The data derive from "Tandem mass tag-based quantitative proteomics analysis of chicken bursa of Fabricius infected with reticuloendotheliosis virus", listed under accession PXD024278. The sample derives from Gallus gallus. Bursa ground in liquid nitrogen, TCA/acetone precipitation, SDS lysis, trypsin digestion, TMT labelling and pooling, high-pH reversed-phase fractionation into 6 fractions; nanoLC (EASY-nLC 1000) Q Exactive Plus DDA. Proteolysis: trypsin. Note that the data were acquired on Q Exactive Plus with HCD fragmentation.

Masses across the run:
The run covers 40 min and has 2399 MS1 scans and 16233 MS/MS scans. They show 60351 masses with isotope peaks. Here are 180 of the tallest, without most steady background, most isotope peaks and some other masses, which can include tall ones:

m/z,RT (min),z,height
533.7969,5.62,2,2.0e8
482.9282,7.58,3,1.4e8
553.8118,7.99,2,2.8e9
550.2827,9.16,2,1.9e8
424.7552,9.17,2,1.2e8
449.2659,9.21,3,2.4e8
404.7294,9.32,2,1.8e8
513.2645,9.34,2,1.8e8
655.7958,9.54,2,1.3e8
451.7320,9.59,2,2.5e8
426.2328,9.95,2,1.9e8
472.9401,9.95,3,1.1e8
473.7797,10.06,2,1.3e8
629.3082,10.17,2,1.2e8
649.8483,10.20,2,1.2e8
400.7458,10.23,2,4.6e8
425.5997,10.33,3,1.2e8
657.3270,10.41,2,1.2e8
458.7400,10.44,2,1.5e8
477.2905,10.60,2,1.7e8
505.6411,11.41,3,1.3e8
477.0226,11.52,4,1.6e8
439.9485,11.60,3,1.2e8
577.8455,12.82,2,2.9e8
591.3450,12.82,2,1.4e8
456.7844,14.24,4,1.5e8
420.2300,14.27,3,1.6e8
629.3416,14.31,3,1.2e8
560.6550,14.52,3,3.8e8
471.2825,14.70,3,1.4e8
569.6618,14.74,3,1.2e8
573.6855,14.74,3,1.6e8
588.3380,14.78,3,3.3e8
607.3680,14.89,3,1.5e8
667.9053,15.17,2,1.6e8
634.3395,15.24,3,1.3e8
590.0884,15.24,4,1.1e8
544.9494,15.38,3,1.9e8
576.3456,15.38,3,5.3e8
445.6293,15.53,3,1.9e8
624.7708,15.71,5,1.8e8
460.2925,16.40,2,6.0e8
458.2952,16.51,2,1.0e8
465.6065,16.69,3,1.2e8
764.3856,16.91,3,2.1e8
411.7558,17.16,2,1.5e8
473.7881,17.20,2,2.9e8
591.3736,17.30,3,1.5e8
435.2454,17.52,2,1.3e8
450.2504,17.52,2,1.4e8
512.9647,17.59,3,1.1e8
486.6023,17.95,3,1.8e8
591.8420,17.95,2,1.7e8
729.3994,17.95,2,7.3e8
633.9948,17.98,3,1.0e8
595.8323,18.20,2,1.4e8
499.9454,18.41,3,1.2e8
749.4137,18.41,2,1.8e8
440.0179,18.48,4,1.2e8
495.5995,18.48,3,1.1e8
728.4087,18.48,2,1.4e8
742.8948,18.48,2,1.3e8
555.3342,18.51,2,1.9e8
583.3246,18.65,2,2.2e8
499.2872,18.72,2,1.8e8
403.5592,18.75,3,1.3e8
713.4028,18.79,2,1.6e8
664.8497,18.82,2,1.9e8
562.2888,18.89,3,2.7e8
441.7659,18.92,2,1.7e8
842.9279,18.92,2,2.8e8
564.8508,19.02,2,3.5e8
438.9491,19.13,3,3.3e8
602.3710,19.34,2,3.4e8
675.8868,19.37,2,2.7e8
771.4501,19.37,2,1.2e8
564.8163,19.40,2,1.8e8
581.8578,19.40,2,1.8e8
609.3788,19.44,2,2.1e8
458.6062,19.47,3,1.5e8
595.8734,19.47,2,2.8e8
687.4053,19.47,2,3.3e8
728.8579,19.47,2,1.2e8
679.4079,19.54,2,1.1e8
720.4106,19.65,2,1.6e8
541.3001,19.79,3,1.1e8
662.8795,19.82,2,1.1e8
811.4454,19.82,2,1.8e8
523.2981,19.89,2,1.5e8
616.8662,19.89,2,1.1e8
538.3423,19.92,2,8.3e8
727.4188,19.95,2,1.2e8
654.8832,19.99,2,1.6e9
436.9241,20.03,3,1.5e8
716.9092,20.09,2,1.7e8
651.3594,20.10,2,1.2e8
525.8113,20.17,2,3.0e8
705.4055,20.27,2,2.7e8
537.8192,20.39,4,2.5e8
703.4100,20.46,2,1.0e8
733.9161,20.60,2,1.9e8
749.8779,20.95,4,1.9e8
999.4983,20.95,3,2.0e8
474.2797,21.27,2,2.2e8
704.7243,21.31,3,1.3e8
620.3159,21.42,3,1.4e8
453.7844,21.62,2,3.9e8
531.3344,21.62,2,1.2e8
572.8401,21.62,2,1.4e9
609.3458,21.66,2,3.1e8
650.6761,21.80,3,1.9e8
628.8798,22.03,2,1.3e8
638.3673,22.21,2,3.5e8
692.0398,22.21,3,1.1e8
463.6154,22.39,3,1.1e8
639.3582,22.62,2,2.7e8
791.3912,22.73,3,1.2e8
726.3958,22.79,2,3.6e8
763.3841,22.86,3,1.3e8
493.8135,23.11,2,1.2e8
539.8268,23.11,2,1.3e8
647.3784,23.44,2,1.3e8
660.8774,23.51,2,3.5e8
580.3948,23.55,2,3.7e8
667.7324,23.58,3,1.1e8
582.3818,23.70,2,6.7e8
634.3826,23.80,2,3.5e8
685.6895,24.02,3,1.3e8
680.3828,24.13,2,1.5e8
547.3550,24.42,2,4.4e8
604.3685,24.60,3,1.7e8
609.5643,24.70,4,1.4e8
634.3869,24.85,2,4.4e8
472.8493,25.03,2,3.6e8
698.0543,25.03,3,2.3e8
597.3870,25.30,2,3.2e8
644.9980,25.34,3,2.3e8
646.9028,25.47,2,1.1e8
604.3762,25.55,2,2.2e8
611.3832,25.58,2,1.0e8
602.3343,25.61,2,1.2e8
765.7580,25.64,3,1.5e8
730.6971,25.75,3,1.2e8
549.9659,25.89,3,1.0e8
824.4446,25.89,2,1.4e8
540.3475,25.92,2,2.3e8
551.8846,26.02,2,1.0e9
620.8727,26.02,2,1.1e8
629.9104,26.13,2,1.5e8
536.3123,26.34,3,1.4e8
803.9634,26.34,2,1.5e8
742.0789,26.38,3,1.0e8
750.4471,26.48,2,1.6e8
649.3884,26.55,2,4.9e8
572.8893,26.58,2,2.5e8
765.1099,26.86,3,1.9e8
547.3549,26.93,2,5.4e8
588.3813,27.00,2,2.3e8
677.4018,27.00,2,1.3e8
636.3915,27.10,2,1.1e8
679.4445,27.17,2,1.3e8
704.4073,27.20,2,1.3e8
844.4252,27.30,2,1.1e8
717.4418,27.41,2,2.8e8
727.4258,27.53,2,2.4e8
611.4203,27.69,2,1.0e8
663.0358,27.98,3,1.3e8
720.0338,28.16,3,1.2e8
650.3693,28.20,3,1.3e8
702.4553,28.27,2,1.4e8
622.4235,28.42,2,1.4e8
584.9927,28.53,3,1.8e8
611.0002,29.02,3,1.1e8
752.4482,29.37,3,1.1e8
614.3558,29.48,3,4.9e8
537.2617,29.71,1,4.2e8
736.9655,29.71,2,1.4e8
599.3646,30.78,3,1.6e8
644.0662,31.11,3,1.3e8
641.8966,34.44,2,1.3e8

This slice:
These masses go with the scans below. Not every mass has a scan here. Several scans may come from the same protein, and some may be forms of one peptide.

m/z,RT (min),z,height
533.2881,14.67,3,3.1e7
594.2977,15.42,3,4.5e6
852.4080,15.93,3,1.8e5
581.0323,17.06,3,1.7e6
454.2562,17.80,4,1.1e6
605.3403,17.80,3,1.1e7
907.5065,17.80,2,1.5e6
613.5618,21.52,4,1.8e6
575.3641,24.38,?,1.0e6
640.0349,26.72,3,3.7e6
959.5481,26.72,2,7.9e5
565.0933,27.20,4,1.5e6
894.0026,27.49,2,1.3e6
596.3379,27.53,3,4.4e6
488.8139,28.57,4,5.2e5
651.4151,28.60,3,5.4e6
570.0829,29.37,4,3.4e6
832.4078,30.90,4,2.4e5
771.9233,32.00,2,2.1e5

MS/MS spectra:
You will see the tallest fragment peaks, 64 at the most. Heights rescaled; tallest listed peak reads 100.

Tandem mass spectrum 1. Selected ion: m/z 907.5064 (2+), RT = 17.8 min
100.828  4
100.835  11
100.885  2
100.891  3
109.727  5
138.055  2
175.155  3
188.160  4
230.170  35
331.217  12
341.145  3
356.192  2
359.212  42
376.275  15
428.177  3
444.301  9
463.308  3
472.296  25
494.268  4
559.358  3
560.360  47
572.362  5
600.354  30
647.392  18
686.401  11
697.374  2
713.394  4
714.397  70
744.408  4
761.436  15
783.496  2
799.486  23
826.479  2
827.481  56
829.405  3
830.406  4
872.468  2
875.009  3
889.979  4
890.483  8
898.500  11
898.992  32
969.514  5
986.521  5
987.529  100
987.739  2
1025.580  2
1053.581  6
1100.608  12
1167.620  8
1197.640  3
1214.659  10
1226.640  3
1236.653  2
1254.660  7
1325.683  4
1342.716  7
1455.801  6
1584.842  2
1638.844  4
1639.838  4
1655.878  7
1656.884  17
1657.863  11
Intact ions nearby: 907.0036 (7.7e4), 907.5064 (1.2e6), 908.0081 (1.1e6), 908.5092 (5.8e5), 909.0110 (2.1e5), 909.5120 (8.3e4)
Ion assignments:
230.170  whole tag
331.217  a1
341.145  internal PEN
356.192  internal IQN
359.212  b1
376.275  y1
428.177  internal PENS
444.301  a2
463.308  y2
472.296  b2
494.268  y7++
560.360  y3
572.362  a3
600.354  b3
647.392  y4
686.401  a4
697.374  b4-NH3
714.397  b4
744.408  y5-NH3
761.436  y5
799.486  a5
827.481  b5
872.468  y6-H2O
890.483  y6
898.500  precursor-H2O++
898.992  precursor-NH3++
969.514  y7-H2O
987.529  y7
1025.580  a7
1053.581  b7
1100.608  y8
1167.620  b8
1197.640  y9-NH3
1214.659  y9
1254.660  b9
1325.683  y10-NH3
1342.716  y10
1455.801  y11
Proposed sequence: (tmt)-EIQNLPENSPSK(tmt) (99%)
From: Endoplasmic reticulum oxidoreductase 1 beta (ERO1B, A0A8V0Y127)

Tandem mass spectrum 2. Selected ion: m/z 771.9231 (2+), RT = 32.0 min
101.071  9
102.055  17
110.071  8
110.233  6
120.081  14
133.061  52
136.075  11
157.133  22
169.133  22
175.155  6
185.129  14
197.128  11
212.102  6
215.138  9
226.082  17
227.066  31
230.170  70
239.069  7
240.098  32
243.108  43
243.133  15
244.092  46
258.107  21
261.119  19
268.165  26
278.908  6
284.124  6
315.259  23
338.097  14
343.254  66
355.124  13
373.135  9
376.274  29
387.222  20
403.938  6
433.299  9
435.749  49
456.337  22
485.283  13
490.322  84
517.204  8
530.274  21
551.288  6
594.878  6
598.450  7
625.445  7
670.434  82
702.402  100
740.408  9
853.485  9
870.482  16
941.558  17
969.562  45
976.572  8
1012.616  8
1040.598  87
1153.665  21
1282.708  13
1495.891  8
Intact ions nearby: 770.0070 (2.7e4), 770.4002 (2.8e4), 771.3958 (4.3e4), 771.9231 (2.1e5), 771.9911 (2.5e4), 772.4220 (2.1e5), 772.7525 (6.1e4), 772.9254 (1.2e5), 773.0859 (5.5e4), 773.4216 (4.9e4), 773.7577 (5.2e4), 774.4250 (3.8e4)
Ion assignments:
101.071  immonium Q
102.055  immonium E
120.081  immonium F
133.061  y1
157.133  internal AI-CO
169.133  internal PV-CO
185.129  internal AI
197.128  internal PV
215.138  internal IE-CO
230.170  whole tag
240.098  internal EQ-H2O
243.108  y2-H2O
243.133  internal IE
244.092  y2-NH3
258.107  internal EQ
261.119  y2
268.165  internal APV
284.124  internal PDA
315.259  a1
343.254  b1
373.135  y3-NH3
490.322  b2
702.402  b4
941.558  a7
969.562  b7
1040.598  b8
Proposed sequence: (tmt)-LFPDAPVAIEQN (99%)
From: Interleukin enhancer binding factor 3-like protein (ILF3, I3VQH4)

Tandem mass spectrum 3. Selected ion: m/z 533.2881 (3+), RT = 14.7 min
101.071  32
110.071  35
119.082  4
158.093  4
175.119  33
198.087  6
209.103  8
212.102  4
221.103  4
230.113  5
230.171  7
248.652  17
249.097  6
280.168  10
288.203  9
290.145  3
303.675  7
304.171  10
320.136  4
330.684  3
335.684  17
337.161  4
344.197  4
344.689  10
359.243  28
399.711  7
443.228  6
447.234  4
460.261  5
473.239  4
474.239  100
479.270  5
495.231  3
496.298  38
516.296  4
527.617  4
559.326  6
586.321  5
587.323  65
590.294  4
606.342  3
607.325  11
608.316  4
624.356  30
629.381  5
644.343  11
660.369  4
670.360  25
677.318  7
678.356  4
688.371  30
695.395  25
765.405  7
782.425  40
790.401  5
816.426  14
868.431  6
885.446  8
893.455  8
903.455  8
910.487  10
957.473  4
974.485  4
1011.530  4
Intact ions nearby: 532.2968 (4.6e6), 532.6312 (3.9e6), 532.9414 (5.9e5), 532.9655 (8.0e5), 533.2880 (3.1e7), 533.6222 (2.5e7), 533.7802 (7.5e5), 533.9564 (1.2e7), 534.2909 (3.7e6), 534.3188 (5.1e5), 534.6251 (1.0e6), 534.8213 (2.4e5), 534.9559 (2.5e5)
Ion assignments:
101.071  immonium Q
110.071  immonium H
158.093  y1-NH3
175.119  y1
209.103  internal HA
212.102  internal TQ-H2O
230.113  internal TQ
230.171  whole tag
248.652  y4++
288.203  y2
304.171  y5-NH3++
337.161  internal AQH
359.243  y3
447.234  y8-NH3++
474.239  b2
479.270  y4-NH3
496.298  y4
527.617  precursor-NH3+++
559.326  a3
587.323  b3
607.325  y5-NH3
624.356  y5
670.360  b4-H2O
688.371  b4
695.395  y6
765.405  y7-NH3
782.425  y7
816.426  b5
885.446  b6-H2O
893.455  y8-NH3
903.455  b6
910.487  y8
957.473  b7-NH3
1011.530  y9
Proposed sequence: (tmt)-EDITQSAQHALR (99%)
From: Interleukin enhancer binding factor 3-like protein (ILF3, I3VQH4)

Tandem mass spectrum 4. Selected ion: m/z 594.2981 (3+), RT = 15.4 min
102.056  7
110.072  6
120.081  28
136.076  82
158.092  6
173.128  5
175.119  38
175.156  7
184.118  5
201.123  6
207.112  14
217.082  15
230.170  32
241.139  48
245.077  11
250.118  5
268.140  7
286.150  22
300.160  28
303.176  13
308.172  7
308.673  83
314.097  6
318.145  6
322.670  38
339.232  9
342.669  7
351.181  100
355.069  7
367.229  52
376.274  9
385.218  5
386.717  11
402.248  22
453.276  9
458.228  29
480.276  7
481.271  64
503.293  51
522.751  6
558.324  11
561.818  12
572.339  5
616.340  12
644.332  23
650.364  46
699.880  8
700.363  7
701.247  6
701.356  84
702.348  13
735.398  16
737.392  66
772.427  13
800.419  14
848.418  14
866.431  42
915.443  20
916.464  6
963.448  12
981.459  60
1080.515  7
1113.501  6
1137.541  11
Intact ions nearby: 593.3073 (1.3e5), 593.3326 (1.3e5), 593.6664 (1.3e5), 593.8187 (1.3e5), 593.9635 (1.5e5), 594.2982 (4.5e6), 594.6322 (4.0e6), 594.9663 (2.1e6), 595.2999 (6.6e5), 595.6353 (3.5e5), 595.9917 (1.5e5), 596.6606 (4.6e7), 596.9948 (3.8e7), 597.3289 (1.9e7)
Ion assignments:
102.056  immonium E
110.072  immonium H
120.081  immonium F
136.076  immonium Y
158.092  y1-NH3
173.128  internal TV-CO
175.119  y1
184.118  b1++
201.123  internal TV
217.082  internal ES
230.170  whole tag
241.139  b2++
245.077  internal DE
286.150  y2-NH3
303.176  y2
322.670  b3++
339.232  a1
342.669  b4-NH3++
351.181  b4++
367.229  b1
385.218  y3-NH3
402.248  y3
453.276  a2
458.228  b6++
481.271  b2
503.293  y4
522.751  b7++
616.340  a3
644.332  b3
650.364  y5
701.356  b4
737.392  y6
772.427  a5
800.419  b5
848.418  y7-H2O
866.431  y7
915.443  b6
963.448  y8-H2O
981.459  y8
1113.501  b8-H2O
1137.541  y10
Proposed sequence: (tmt)-HNYGVDESFTVQR (99%)
From: a variant or close relative of MHC class II antigen beta chain (B-LB, F1C6X1)

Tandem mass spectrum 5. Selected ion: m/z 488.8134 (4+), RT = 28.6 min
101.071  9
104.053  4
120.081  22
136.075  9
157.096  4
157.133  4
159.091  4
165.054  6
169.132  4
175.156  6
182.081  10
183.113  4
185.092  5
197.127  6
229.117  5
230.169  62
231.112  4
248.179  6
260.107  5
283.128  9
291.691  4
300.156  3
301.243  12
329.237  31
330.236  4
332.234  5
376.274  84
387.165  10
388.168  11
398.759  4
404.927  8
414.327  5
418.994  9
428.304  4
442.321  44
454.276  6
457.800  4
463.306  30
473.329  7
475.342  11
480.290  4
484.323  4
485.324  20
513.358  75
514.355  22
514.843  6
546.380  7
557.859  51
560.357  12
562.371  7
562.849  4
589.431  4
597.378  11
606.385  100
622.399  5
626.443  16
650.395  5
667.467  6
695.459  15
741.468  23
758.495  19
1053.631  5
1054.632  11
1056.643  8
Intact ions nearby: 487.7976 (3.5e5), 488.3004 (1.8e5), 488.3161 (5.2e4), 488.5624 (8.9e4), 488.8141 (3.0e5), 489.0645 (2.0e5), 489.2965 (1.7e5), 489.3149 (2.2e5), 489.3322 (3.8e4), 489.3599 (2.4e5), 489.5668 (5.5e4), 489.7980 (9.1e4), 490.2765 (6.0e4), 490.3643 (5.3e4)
Ion assignments:
157.096  internal PS-CO
169.132  internal PV-CO
185.092  internal PS
197.127  internal PV
229.117  internal LD
230.169  whole tag
300.156  internal ALD
301.243  a1
329.237  b1
376.274  y1
414.327  a2
442.321  b2
454.276  internal PSLR
457.800  y6++
463.306  y2
513.358  b3
557.859  y8++
562.371  y3
597.378  y9-H2O++
606.385  y9++
626.443  b4
650.395  internal PSLRPV
741.468  b5
758.495  y5
Proposed sequence: (tmt)-VLALDPSLRPVVSK(tmt) (99%)
From: AH receptor-interacting protein (AIP, Q7T048)

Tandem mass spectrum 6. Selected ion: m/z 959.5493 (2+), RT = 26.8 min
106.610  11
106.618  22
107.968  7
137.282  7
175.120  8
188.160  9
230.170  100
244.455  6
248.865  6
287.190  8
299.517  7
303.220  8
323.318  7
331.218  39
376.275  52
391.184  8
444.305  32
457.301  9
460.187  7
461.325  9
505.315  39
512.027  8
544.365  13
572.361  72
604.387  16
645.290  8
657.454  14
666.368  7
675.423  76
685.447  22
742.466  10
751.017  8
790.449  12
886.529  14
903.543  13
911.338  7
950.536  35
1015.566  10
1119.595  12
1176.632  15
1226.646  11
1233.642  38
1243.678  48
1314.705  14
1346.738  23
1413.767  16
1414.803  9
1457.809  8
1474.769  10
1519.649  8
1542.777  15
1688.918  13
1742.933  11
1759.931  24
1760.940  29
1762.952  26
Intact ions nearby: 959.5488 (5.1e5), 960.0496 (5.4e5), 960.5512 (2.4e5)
Ion assignments:
230.170  whole tag
303.220  a1
331.218  b1
376.275  y1
444.305  b2
505.315  y2
544.365  a3
572.361  b3
604.387  y3
657.454  a4
675.423  y4
685.447  b4
742.466  b5
790.449  y5
886.529  b7
903.543  y6
950.536  precursor-H2O++
1015.566  b8
1119.595  y8
1176.632  y9
1226.646  b10-NH3
1233.642  y10
1243.678  b10
1314.705  b11
1346.738  y11
1413.767  b12
1474.769  y12
Proposed sequence: (tmt)-TLQLGGSELDAVEK(tmt) (99%)
From: N(4)-(Beta-N-acetylglucosaminyl)-L-asparaginase (RCJMB04_18h19, Q5ZJG0)

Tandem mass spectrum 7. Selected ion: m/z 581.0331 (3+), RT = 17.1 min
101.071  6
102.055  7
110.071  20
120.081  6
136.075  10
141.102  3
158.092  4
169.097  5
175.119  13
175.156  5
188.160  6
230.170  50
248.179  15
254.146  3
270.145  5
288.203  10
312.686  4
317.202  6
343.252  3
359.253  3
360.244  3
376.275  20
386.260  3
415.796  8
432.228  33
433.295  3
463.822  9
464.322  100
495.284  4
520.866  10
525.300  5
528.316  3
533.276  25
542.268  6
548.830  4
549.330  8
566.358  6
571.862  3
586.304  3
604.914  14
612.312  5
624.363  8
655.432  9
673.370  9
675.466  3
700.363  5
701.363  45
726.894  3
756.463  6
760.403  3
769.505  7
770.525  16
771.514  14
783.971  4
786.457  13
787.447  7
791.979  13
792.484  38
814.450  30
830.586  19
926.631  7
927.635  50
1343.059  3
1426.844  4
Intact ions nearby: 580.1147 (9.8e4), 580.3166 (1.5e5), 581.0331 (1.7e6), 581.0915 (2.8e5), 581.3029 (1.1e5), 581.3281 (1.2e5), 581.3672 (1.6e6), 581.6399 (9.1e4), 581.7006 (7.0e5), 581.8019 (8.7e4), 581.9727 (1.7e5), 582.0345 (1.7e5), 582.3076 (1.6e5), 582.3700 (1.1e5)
Ion assignments:
141.102  internal PA-CO
169.097  internal PA
230.170  whole tag
270.145  internal TPA
317.202  b1
359.253  y1-NH3
376.275  y1
415.796  y3++
432.228  b2
464.322  y4++
520.866  y5++
533.276  b3
604.914  y7++
612.312  b4-H2O
655.432  y8++
673.370  a5
701.363  b5
786.457  a6
814.450  b6
830.586  y3
927.635  y4
Proposed sequence: (tmt)-SDTPALPPK(tmt)K(tmt) (99%)
From: Epidermal growth factor receptor substrate 15-like 1 (EPS15L1, A0A8V1AID8)

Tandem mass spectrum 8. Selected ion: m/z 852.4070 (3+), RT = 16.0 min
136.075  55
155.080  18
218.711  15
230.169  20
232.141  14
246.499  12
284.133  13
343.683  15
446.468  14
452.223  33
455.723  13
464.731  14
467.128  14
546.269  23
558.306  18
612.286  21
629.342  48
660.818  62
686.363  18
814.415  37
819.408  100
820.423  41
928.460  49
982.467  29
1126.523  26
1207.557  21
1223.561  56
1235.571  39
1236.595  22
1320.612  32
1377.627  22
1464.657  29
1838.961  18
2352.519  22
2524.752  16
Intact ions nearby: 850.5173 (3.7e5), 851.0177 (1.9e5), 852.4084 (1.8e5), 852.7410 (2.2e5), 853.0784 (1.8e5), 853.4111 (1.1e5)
Ion assignments:
136.075  immonium Y
155.080  internal PG
230.169  whole tag
232.141  y2
452.223  y4
558.306  b4
612.286  y12++
629.342  b5
660.818  y13++
686.363  b6
814.415  b7
819.408  y8
928.460  b8
982.467  y9
1126.523  y11
1223.561  y12
1235.571  b11
1320.612  y13
1377.627  y14
1464.657  y15
Proposed sequence: (tmt)-SSPGAGQNYSGPPGSYPAAQGYGR (99%)
From: Interleukin enhancer binding factor 3-like protein (ILF3, I3VQH4)

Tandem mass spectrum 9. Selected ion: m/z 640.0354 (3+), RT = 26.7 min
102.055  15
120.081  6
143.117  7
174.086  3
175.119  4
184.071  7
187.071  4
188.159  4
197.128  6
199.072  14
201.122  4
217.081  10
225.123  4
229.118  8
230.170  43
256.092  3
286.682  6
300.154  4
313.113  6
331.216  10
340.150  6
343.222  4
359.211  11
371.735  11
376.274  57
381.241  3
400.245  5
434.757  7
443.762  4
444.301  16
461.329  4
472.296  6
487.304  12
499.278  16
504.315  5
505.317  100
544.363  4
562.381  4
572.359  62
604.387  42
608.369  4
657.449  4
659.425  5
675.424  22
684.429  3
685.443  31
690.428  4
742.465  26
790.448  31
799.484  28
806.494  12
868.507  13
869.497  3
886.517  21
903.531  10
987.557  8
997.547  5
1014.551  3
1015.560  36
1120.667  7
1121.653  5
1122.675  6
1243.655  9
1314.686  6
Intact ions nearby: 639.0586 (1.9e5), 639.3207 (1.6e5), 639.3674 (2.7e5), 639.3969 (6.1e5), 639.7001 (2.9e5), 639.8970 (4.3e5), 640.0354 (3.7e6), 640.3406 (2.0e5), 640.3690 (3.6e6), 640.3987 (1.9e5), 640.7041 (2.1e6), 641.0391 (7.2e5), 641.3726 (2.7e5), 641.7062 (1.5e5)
The same neutral mass as scan 6, at another charge and at about the same time. Shared peaks include scan 6's b7, b8, y1, y2, y3, y4, y5 and y6.
Ion assignments:
102.055  immonium E
187.071  internal DA
199.072  internal SE-H2O
201.122  internal LD-CO
217.081  internal SE
229.118  internal LD
230.170  whole tag
300.154  internal LDA
331.216  b1
376.274  y1
444.301  b2
487.304  y2-H2O
505.317  y2
544.363  a3
572.359  b3
604.387  y3
657.449  a4
675.424  y4
685.443  b4
742.465  b5
790.448  y5
799.484  b6
868.507  b7-H2O
869.497  b7-NH3
886.517  b7
903.531  y6
987.557  a8
997.547  b8-H2O
1015.560  b8
Proposed sequence: (tmt)-TLQLGGSELDAVEK(tmt) (99%)
From: N(4)-(Beta-N-acetylglucosaminyl)-L-asparaginase (RCJMB04_18h19, Q5ZJG0)

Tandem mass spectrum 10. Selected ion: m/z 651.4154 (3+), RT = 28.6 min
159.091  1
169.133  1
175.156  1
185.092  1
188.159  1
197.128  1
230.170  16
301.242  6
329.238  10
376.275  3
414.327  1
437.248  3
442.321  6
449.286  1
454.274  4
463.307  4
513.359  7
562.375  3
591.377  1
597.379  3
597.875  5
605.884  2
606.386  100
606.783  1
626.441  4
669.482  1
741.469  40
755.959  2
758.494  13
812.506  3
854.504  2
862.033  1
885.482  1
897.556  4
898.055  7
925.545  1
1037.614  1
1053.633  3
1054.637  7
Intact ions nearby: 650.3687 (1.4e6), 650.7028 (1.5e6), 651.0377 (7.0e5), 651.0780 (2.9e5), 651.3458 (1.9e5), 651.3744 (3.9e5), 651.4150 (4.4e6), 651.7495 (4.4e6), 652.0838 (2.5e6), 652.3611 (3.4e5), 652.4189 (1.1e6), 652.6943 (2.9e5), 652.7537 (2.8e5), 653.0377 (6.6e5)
Same neutral mass as scan 5, at another charge and at about the same time. Shared peaks include that scan's b3, b4, b5, y1, y2, y3, y5 and y9++.
Ion assignments:
169.133  internal PV-CO
185.092  internal PS
197.128  internal PV
230.170  whole tag
301.242  a1
329.238  b1
376.275  y1
414.327  a2
442.321  b2
449.286  y6-NH3++
454.274  internal PSLR
463.307  y2
513.359  b3
562.375  y3
597.379  y9-H2O++
597.875  b9++
606.386  y9++
626.441  b4
741.469  b5
755.959  y12++
758.494  y5
812.506  y13++
897.556  a7
925.545  b7
Proposed sequence: (tmt)-VLALDPSLRPVVSK(tmt) (99%)
From: AH receptor-interacting protein (AIP, Q7T048)

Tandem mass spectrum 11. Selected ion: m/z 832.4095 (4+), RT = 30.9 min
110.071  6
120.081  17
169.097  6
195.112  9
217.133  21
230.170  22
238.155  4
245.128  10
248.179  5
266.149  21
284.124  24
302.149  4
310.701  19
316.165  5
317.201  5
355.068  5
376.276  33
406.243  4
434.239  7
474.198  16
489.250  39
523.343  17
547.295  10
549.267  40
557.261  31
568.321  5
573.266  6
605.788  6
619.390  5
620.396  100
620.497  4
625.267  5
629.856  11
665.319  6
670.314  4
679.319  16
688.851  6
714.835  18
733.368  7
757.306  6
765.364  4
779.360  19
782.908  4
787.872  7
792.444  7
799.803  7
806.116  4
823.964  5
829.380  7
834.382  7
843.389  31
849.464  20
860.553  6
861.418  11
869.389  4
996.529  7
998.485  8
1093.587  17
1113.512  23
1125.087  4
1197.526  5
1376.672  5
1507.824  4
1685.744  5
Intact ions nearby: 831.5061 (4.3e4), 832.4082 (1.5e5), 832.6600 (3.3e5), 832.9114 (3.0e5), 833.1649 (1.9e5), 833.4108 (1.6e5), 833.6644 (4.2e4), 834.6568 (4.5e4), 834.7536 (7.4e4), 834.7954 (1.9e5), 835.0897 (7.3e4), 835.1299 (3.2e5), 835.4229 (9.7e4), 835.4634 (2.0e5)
Ion assignments:
110.071  immonium H
120.081  immonium F
169.097  internal PA
195.112  internal PP
217.133  internal PF-CO
230.170  whole tag
245.128  internal PF
266.149  internal PPA
284.124  internal PAD
302.149  internal PFG
310.701  y3++
316.165  internal PFA
376.276  y1
434.239  internal PPAPA
474.198  internal PFGGD
489.250  b3
523.343  y2
547.295  y8++
549.267  internal PPAPAD
557.261  b8++
573.266  internal PFAEQ
605.788  b9++
620.396  y3
625.267  internal PFQHD
670.314  b10-H2O++
679.319  b10++
688.851  y11++
714.835  b11++
733.368  b5
779.360  b12++
792.444  y5
834.382  b13-H2O++
843.389  b13++
849.464  y6
996.529  y7
998.485  b7
1093.587  y8
1113.512  b8
Proposed sequence: (tmt)-GSDPFQHDPFAEQPPAPADPFGGDPFK(tmt) (98%)
From: Epidermal growth factor receptor substrate 15-like 1 (EPS15L1, A0A8V1AID8)

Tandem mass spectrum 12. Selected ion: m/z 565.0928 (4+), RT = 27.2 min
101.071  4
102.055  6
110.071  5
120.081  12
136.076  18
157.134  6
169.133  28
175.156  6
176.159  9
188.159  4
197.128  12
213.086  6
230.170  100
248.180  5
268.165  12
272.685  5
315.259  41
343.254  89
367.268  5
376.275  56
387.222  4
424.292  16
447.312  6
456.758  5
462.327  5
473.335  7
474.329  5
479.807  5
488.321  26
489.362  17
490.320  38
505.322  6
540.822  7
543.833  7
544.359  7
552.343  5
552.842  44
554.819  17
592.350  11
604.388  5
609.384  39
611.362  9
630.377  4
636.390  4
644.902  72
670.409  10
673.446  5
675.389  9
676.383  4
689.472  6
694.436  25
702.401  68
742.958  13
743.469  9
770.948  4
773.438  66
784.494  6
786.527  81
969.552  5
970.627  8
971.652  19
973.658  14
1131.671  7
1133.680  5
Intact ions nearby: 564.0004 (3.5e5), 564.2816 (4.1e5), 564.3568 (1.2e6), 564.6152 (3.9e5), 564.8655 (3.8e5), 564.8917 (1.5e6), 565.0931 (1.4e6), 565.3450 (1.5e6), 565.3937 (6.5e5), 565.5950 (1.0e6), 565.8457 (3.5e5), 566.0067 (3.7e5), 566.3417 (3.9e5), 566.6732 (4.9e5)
Relative to scan 2, this peptide measures about 714.51 Da heavier. The peaks in common include that scan's b1, b2, b4 and b7.
Ion assignments:
101.071  immonium Q
102.055  immonium E
120.081  immonium F
169.133  internal PV-CO
197.128  internal PV
213.086  internal PD
230.170  whole tag
268.165  internal APV
315.259  a1
343.254  b1
367.268  y2++
376.275  y1
424.292  y3++
462.327  a2
479.807  y4-NH3++
488.321  y4++
490.320  b2
543.833  y5-H2O++
552.842  y5++
609.384  y6++
636.390  y7-NH3++
644.902  y7++
694.436  y8++
702.401  b4
742.958  y9++
773.438  b5
969.552  b7
Proposed sequence: (tmt)-LFPDAPVAIEQNK(tmt)K(tmt) (99%)
From: Interleukin enhancer binding factor 3-like protein (ILF3, I3VQH4)

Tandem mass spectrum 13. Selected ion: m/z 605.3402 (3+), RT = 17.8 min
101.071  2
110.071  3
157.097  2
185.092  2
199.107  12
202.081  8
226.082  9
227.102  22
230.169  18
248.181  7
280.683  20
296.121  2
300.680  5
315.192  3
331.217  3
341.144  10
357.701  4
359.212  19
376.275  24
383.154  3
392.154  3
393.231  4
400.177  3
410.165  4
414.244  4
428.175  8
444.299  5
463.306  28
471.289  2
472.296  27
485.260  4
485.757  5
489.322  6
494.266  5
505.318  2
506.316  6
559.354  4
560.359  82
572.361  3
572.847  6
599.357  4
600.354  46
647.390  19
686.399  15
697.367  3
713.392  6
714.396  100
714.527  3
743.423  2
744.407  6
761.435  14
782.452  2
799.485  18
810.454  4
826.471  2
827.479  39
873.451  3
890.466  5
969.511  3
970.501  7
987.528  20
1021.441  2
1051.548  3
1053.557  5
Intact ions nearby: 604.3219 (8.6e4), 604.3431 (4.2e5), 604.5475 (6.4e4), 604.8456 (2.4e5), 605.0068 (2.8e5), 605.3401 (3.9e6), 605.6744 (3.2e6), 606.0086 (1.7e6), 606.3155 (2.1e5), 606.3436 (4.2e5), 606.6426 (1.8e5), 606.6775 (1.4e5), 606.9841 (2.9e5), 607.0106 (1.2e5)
Same neutral mass as scan 1, at another charge and at about the same time. Shared peaks include scan 1's b5, y1, y2, y3, y4, y5, y7 and y7++.
Ion assignments:
101.071  immonium Q
157.097  internal SP-CO
185.092  internal SP
199.107  internal PE-CO
202.081  internal NS
227.102  internal PE
230.169  whole tag
280.683  y3++
315.192  y4-H2O++
331.217  a1
341.144  internal PEN
359.212  b1
376.275  y1
428.175  internal PENS
444.299  a2
463.306  y2
472.296  b2
485.260  y7-H2O++
485.757  y7-NH3++
494.266  y7++
560.359  y3
572.361  a3
600.354  b3
647.390  y4
686.399  a4
697.367  b4-NH3
714.396  b4
743.423  y5-H2O
744.407  y5-NH3
761.435  y5
799.485  a5
810.454  b5-NH3
827.479  b5
873.451  y6-NH3
969.511  y7-H2O
970.501  y7-NH3
987.528  y7
Proposed sequence: (tmt)-EIQNLPENSPSK(tmt) (99%)
From: Endoplasmic reticulum oxidoreductase 1 beta (ERO1B, A0A8V0Y127)

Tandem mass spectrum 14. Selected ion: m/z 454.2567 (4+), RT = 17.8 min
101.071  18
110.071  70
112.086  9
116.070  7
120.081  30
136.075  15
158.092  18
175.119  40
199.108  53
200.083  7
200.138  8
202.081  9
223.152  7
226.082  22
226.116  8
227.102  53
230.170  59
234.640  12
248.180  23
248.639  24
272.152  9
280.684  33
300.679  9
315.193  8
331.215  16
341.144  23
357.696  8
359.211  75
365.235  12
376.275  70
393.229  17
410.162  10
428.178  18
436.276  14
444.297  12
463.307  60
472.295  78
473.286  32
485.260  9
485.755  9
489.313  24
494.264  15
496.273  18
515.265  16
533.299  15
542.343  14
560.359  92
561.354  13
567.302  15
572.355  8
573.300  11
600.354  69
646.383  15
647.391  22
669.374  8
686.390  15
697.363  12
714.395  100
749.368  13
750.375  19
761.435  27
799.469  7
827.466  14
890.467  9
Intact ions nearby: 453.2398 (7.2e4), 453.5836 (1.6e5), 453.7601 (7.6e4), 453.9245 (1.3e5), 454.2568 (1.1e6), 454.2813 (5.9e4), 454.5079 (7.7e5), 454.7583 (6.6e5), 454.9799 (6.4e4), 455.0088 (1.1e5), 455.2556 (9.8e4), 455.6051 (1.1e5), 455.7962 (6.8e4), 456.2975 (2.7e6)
Same neutral mass as scan 1, in a different charge state and at about the same time. Shared peaks include scan 1's b4, y1, y2, y3, y4, y5, y6 and y7++.
Ion assignments:
101.071  immonium Q
199.108  internal PE-CO
202.081  internal NS
223.152  y2-H2O++
227.102  internal PE
230.170  whole tag
280.684  y3++
315.193  y4-H2O++
331.215  a1
341.144  internal PEN
359.211  b1
376.275  y1
428.178  internal PENS
444.297  a2
463.307  y2
472.295  b2
485.260  y7-H2O++
485.755  y7-NH3++
494.264  y7++
542.343  y3-H2O
560.359  y3
572.355  a3
600.354  b3
647.391  y4
697.363  b4-NH3
714.395  b4
761.435  y5
890.467  y6
Proposed sequence: (tmt)-EIQNLPENSPSK(tmt) (99%)
From: Endoplasmic reticulum oxidoreductase 1 beta (ERO1B, A0A8V0Y127)

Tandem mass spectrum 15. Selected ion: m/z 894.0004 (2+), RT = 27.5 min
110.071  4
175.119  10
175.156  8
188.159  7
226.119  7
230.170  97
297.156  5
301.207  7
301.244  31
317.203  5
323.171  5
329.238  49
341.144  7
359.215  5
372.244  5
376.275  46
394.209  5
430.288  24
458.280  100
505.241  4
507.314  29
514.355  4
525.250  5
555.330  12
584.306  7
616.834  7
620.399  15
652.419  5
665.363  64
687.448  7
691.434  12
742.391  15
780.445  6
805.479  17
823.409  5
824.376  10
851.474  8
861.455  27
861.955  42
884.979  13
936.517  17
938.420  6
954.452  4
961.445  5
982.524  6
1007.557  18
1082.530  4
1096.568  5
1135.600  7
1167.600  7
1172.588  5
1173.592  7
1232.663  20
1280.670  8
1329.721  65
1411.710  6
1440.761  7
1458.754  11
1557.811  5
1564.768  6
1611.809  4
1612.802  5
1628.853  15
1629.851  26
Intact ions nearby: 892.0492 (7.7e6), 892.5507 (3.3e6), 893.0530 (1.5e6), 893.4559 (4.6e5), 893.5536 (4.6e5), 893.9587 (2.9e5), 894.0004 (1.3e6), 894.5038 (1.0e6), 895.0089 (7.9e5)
Ion assignments:
226.119  internal PQ
230.170  whole tag
297.156  internal PQA
301.244  a1
323.171  internal PPQ
329.238  b1
376.275  y1
394.209  internal PPQA
430.288  a2
458.280  b2
507.314  y2
525.250  internal PPQAM
555.330  b3
616.834  y9++
620.399  y3
665.363  y10++
691.434  y4
780.445  b5
805.479  y5
851.474  b6
936.517  y6
982.524  b7
1007.557  y7
1096.568  b8
1135.600  y8
1167.600  b9
1232.663  y9
1280.670  b10
1329.721  y10
1411.710  b11
1440.761  y11-H2O
1458.754  y11
Proposed sequence: (tmt)-VEPPQAMNALMK(tmt) (99%)
From: Interleukin enhancer binding factor 3-like protein (ILF3, I3VQH4)

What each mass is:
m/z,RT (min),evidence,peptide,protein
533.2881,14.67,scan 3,(tmt)-EDITQSAQHALR,ILF3
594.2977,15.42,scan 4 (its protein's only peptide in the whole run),(tmt)-HNYGVDESFTVQR,a variant or close relative of B-LB (rests on one peptide)
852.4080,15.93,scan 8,(tmt)-SSPGAGQNYSGPPGSYPAAQGYGR,ILF3
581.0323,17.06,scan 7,(tmt)-SDTPALPPK(tmt)K(tmt),EPS15L1
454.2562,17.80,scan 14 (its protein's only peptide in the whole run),(tmt)-EIQNLPENSPSK(tmt),ERO1B (rests on one peptide)
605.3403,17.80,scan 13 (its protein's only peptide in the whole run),(tmt)-EIQNLPENSPSK(tmt),ERO1B (rests on one peptide)
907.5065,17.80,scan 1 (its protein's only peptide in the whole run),(tmt)-EIQNLPENSPSK(tmt),ERO1B (rests on one peptide)
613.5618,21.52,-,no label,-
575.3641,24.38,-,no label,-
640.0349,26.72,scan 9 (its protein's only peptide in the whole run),(tmt)-TLQLGGSELDAVEK(tmt),N(4)-(Beta-N-acetylglucosaminyl)-L-asparaginase (Q5ZJG0) (rests on one peptide)
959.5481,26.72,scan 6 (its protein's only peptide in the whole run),(tmt)-TLQLGGSELDAVEK(tmt),N(4)-(Beta-N-acetylglucosaminyl)-L-asparaginase (Q5ZJG0) (rests on one peptide)
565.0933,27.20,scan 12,(tmt)-LFPDAPVAIEQNK(tmt)K(tmt),ILF3
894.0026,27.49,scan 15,(tmt)-VEPPQAMNALMK(tmt),ILF3
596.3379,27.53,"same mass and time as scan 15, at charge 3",(tmt)-VEPPQAMNALMK(tmt),ILF3
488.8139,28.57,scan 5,(tmt)-VLALDPSLRPVVSK(tmt),AIP
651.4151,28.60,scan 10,(tmt)-VLALDPSLRPVVSK(tmt),AIP
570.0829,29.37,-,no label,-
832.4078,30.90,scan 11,(tmt)-GSDPFQHDPFAEQPPAPADPFGGDPFK(tmt),EPS15L1
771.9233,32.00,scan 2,(tmt)-LFPDAPVAIEQN,ILF3

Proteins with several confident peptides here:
- Scans 2, 3, 8, 12 and 15: 5 peptides of Interleukin enhancer binding factor 3-like protein (ILF3, I3VQH4). These scans cover residues 312-323, 397-408, 593-606 and 860-883 of its 893 residues.
- Scans 7 and 11: 2 peptides of Epidermal growth factor receptor substrate 15-like 1 (EPS15L1, A0A8V1AID8). These scans cover residues 639-665 and 775-784 of its 919 residues.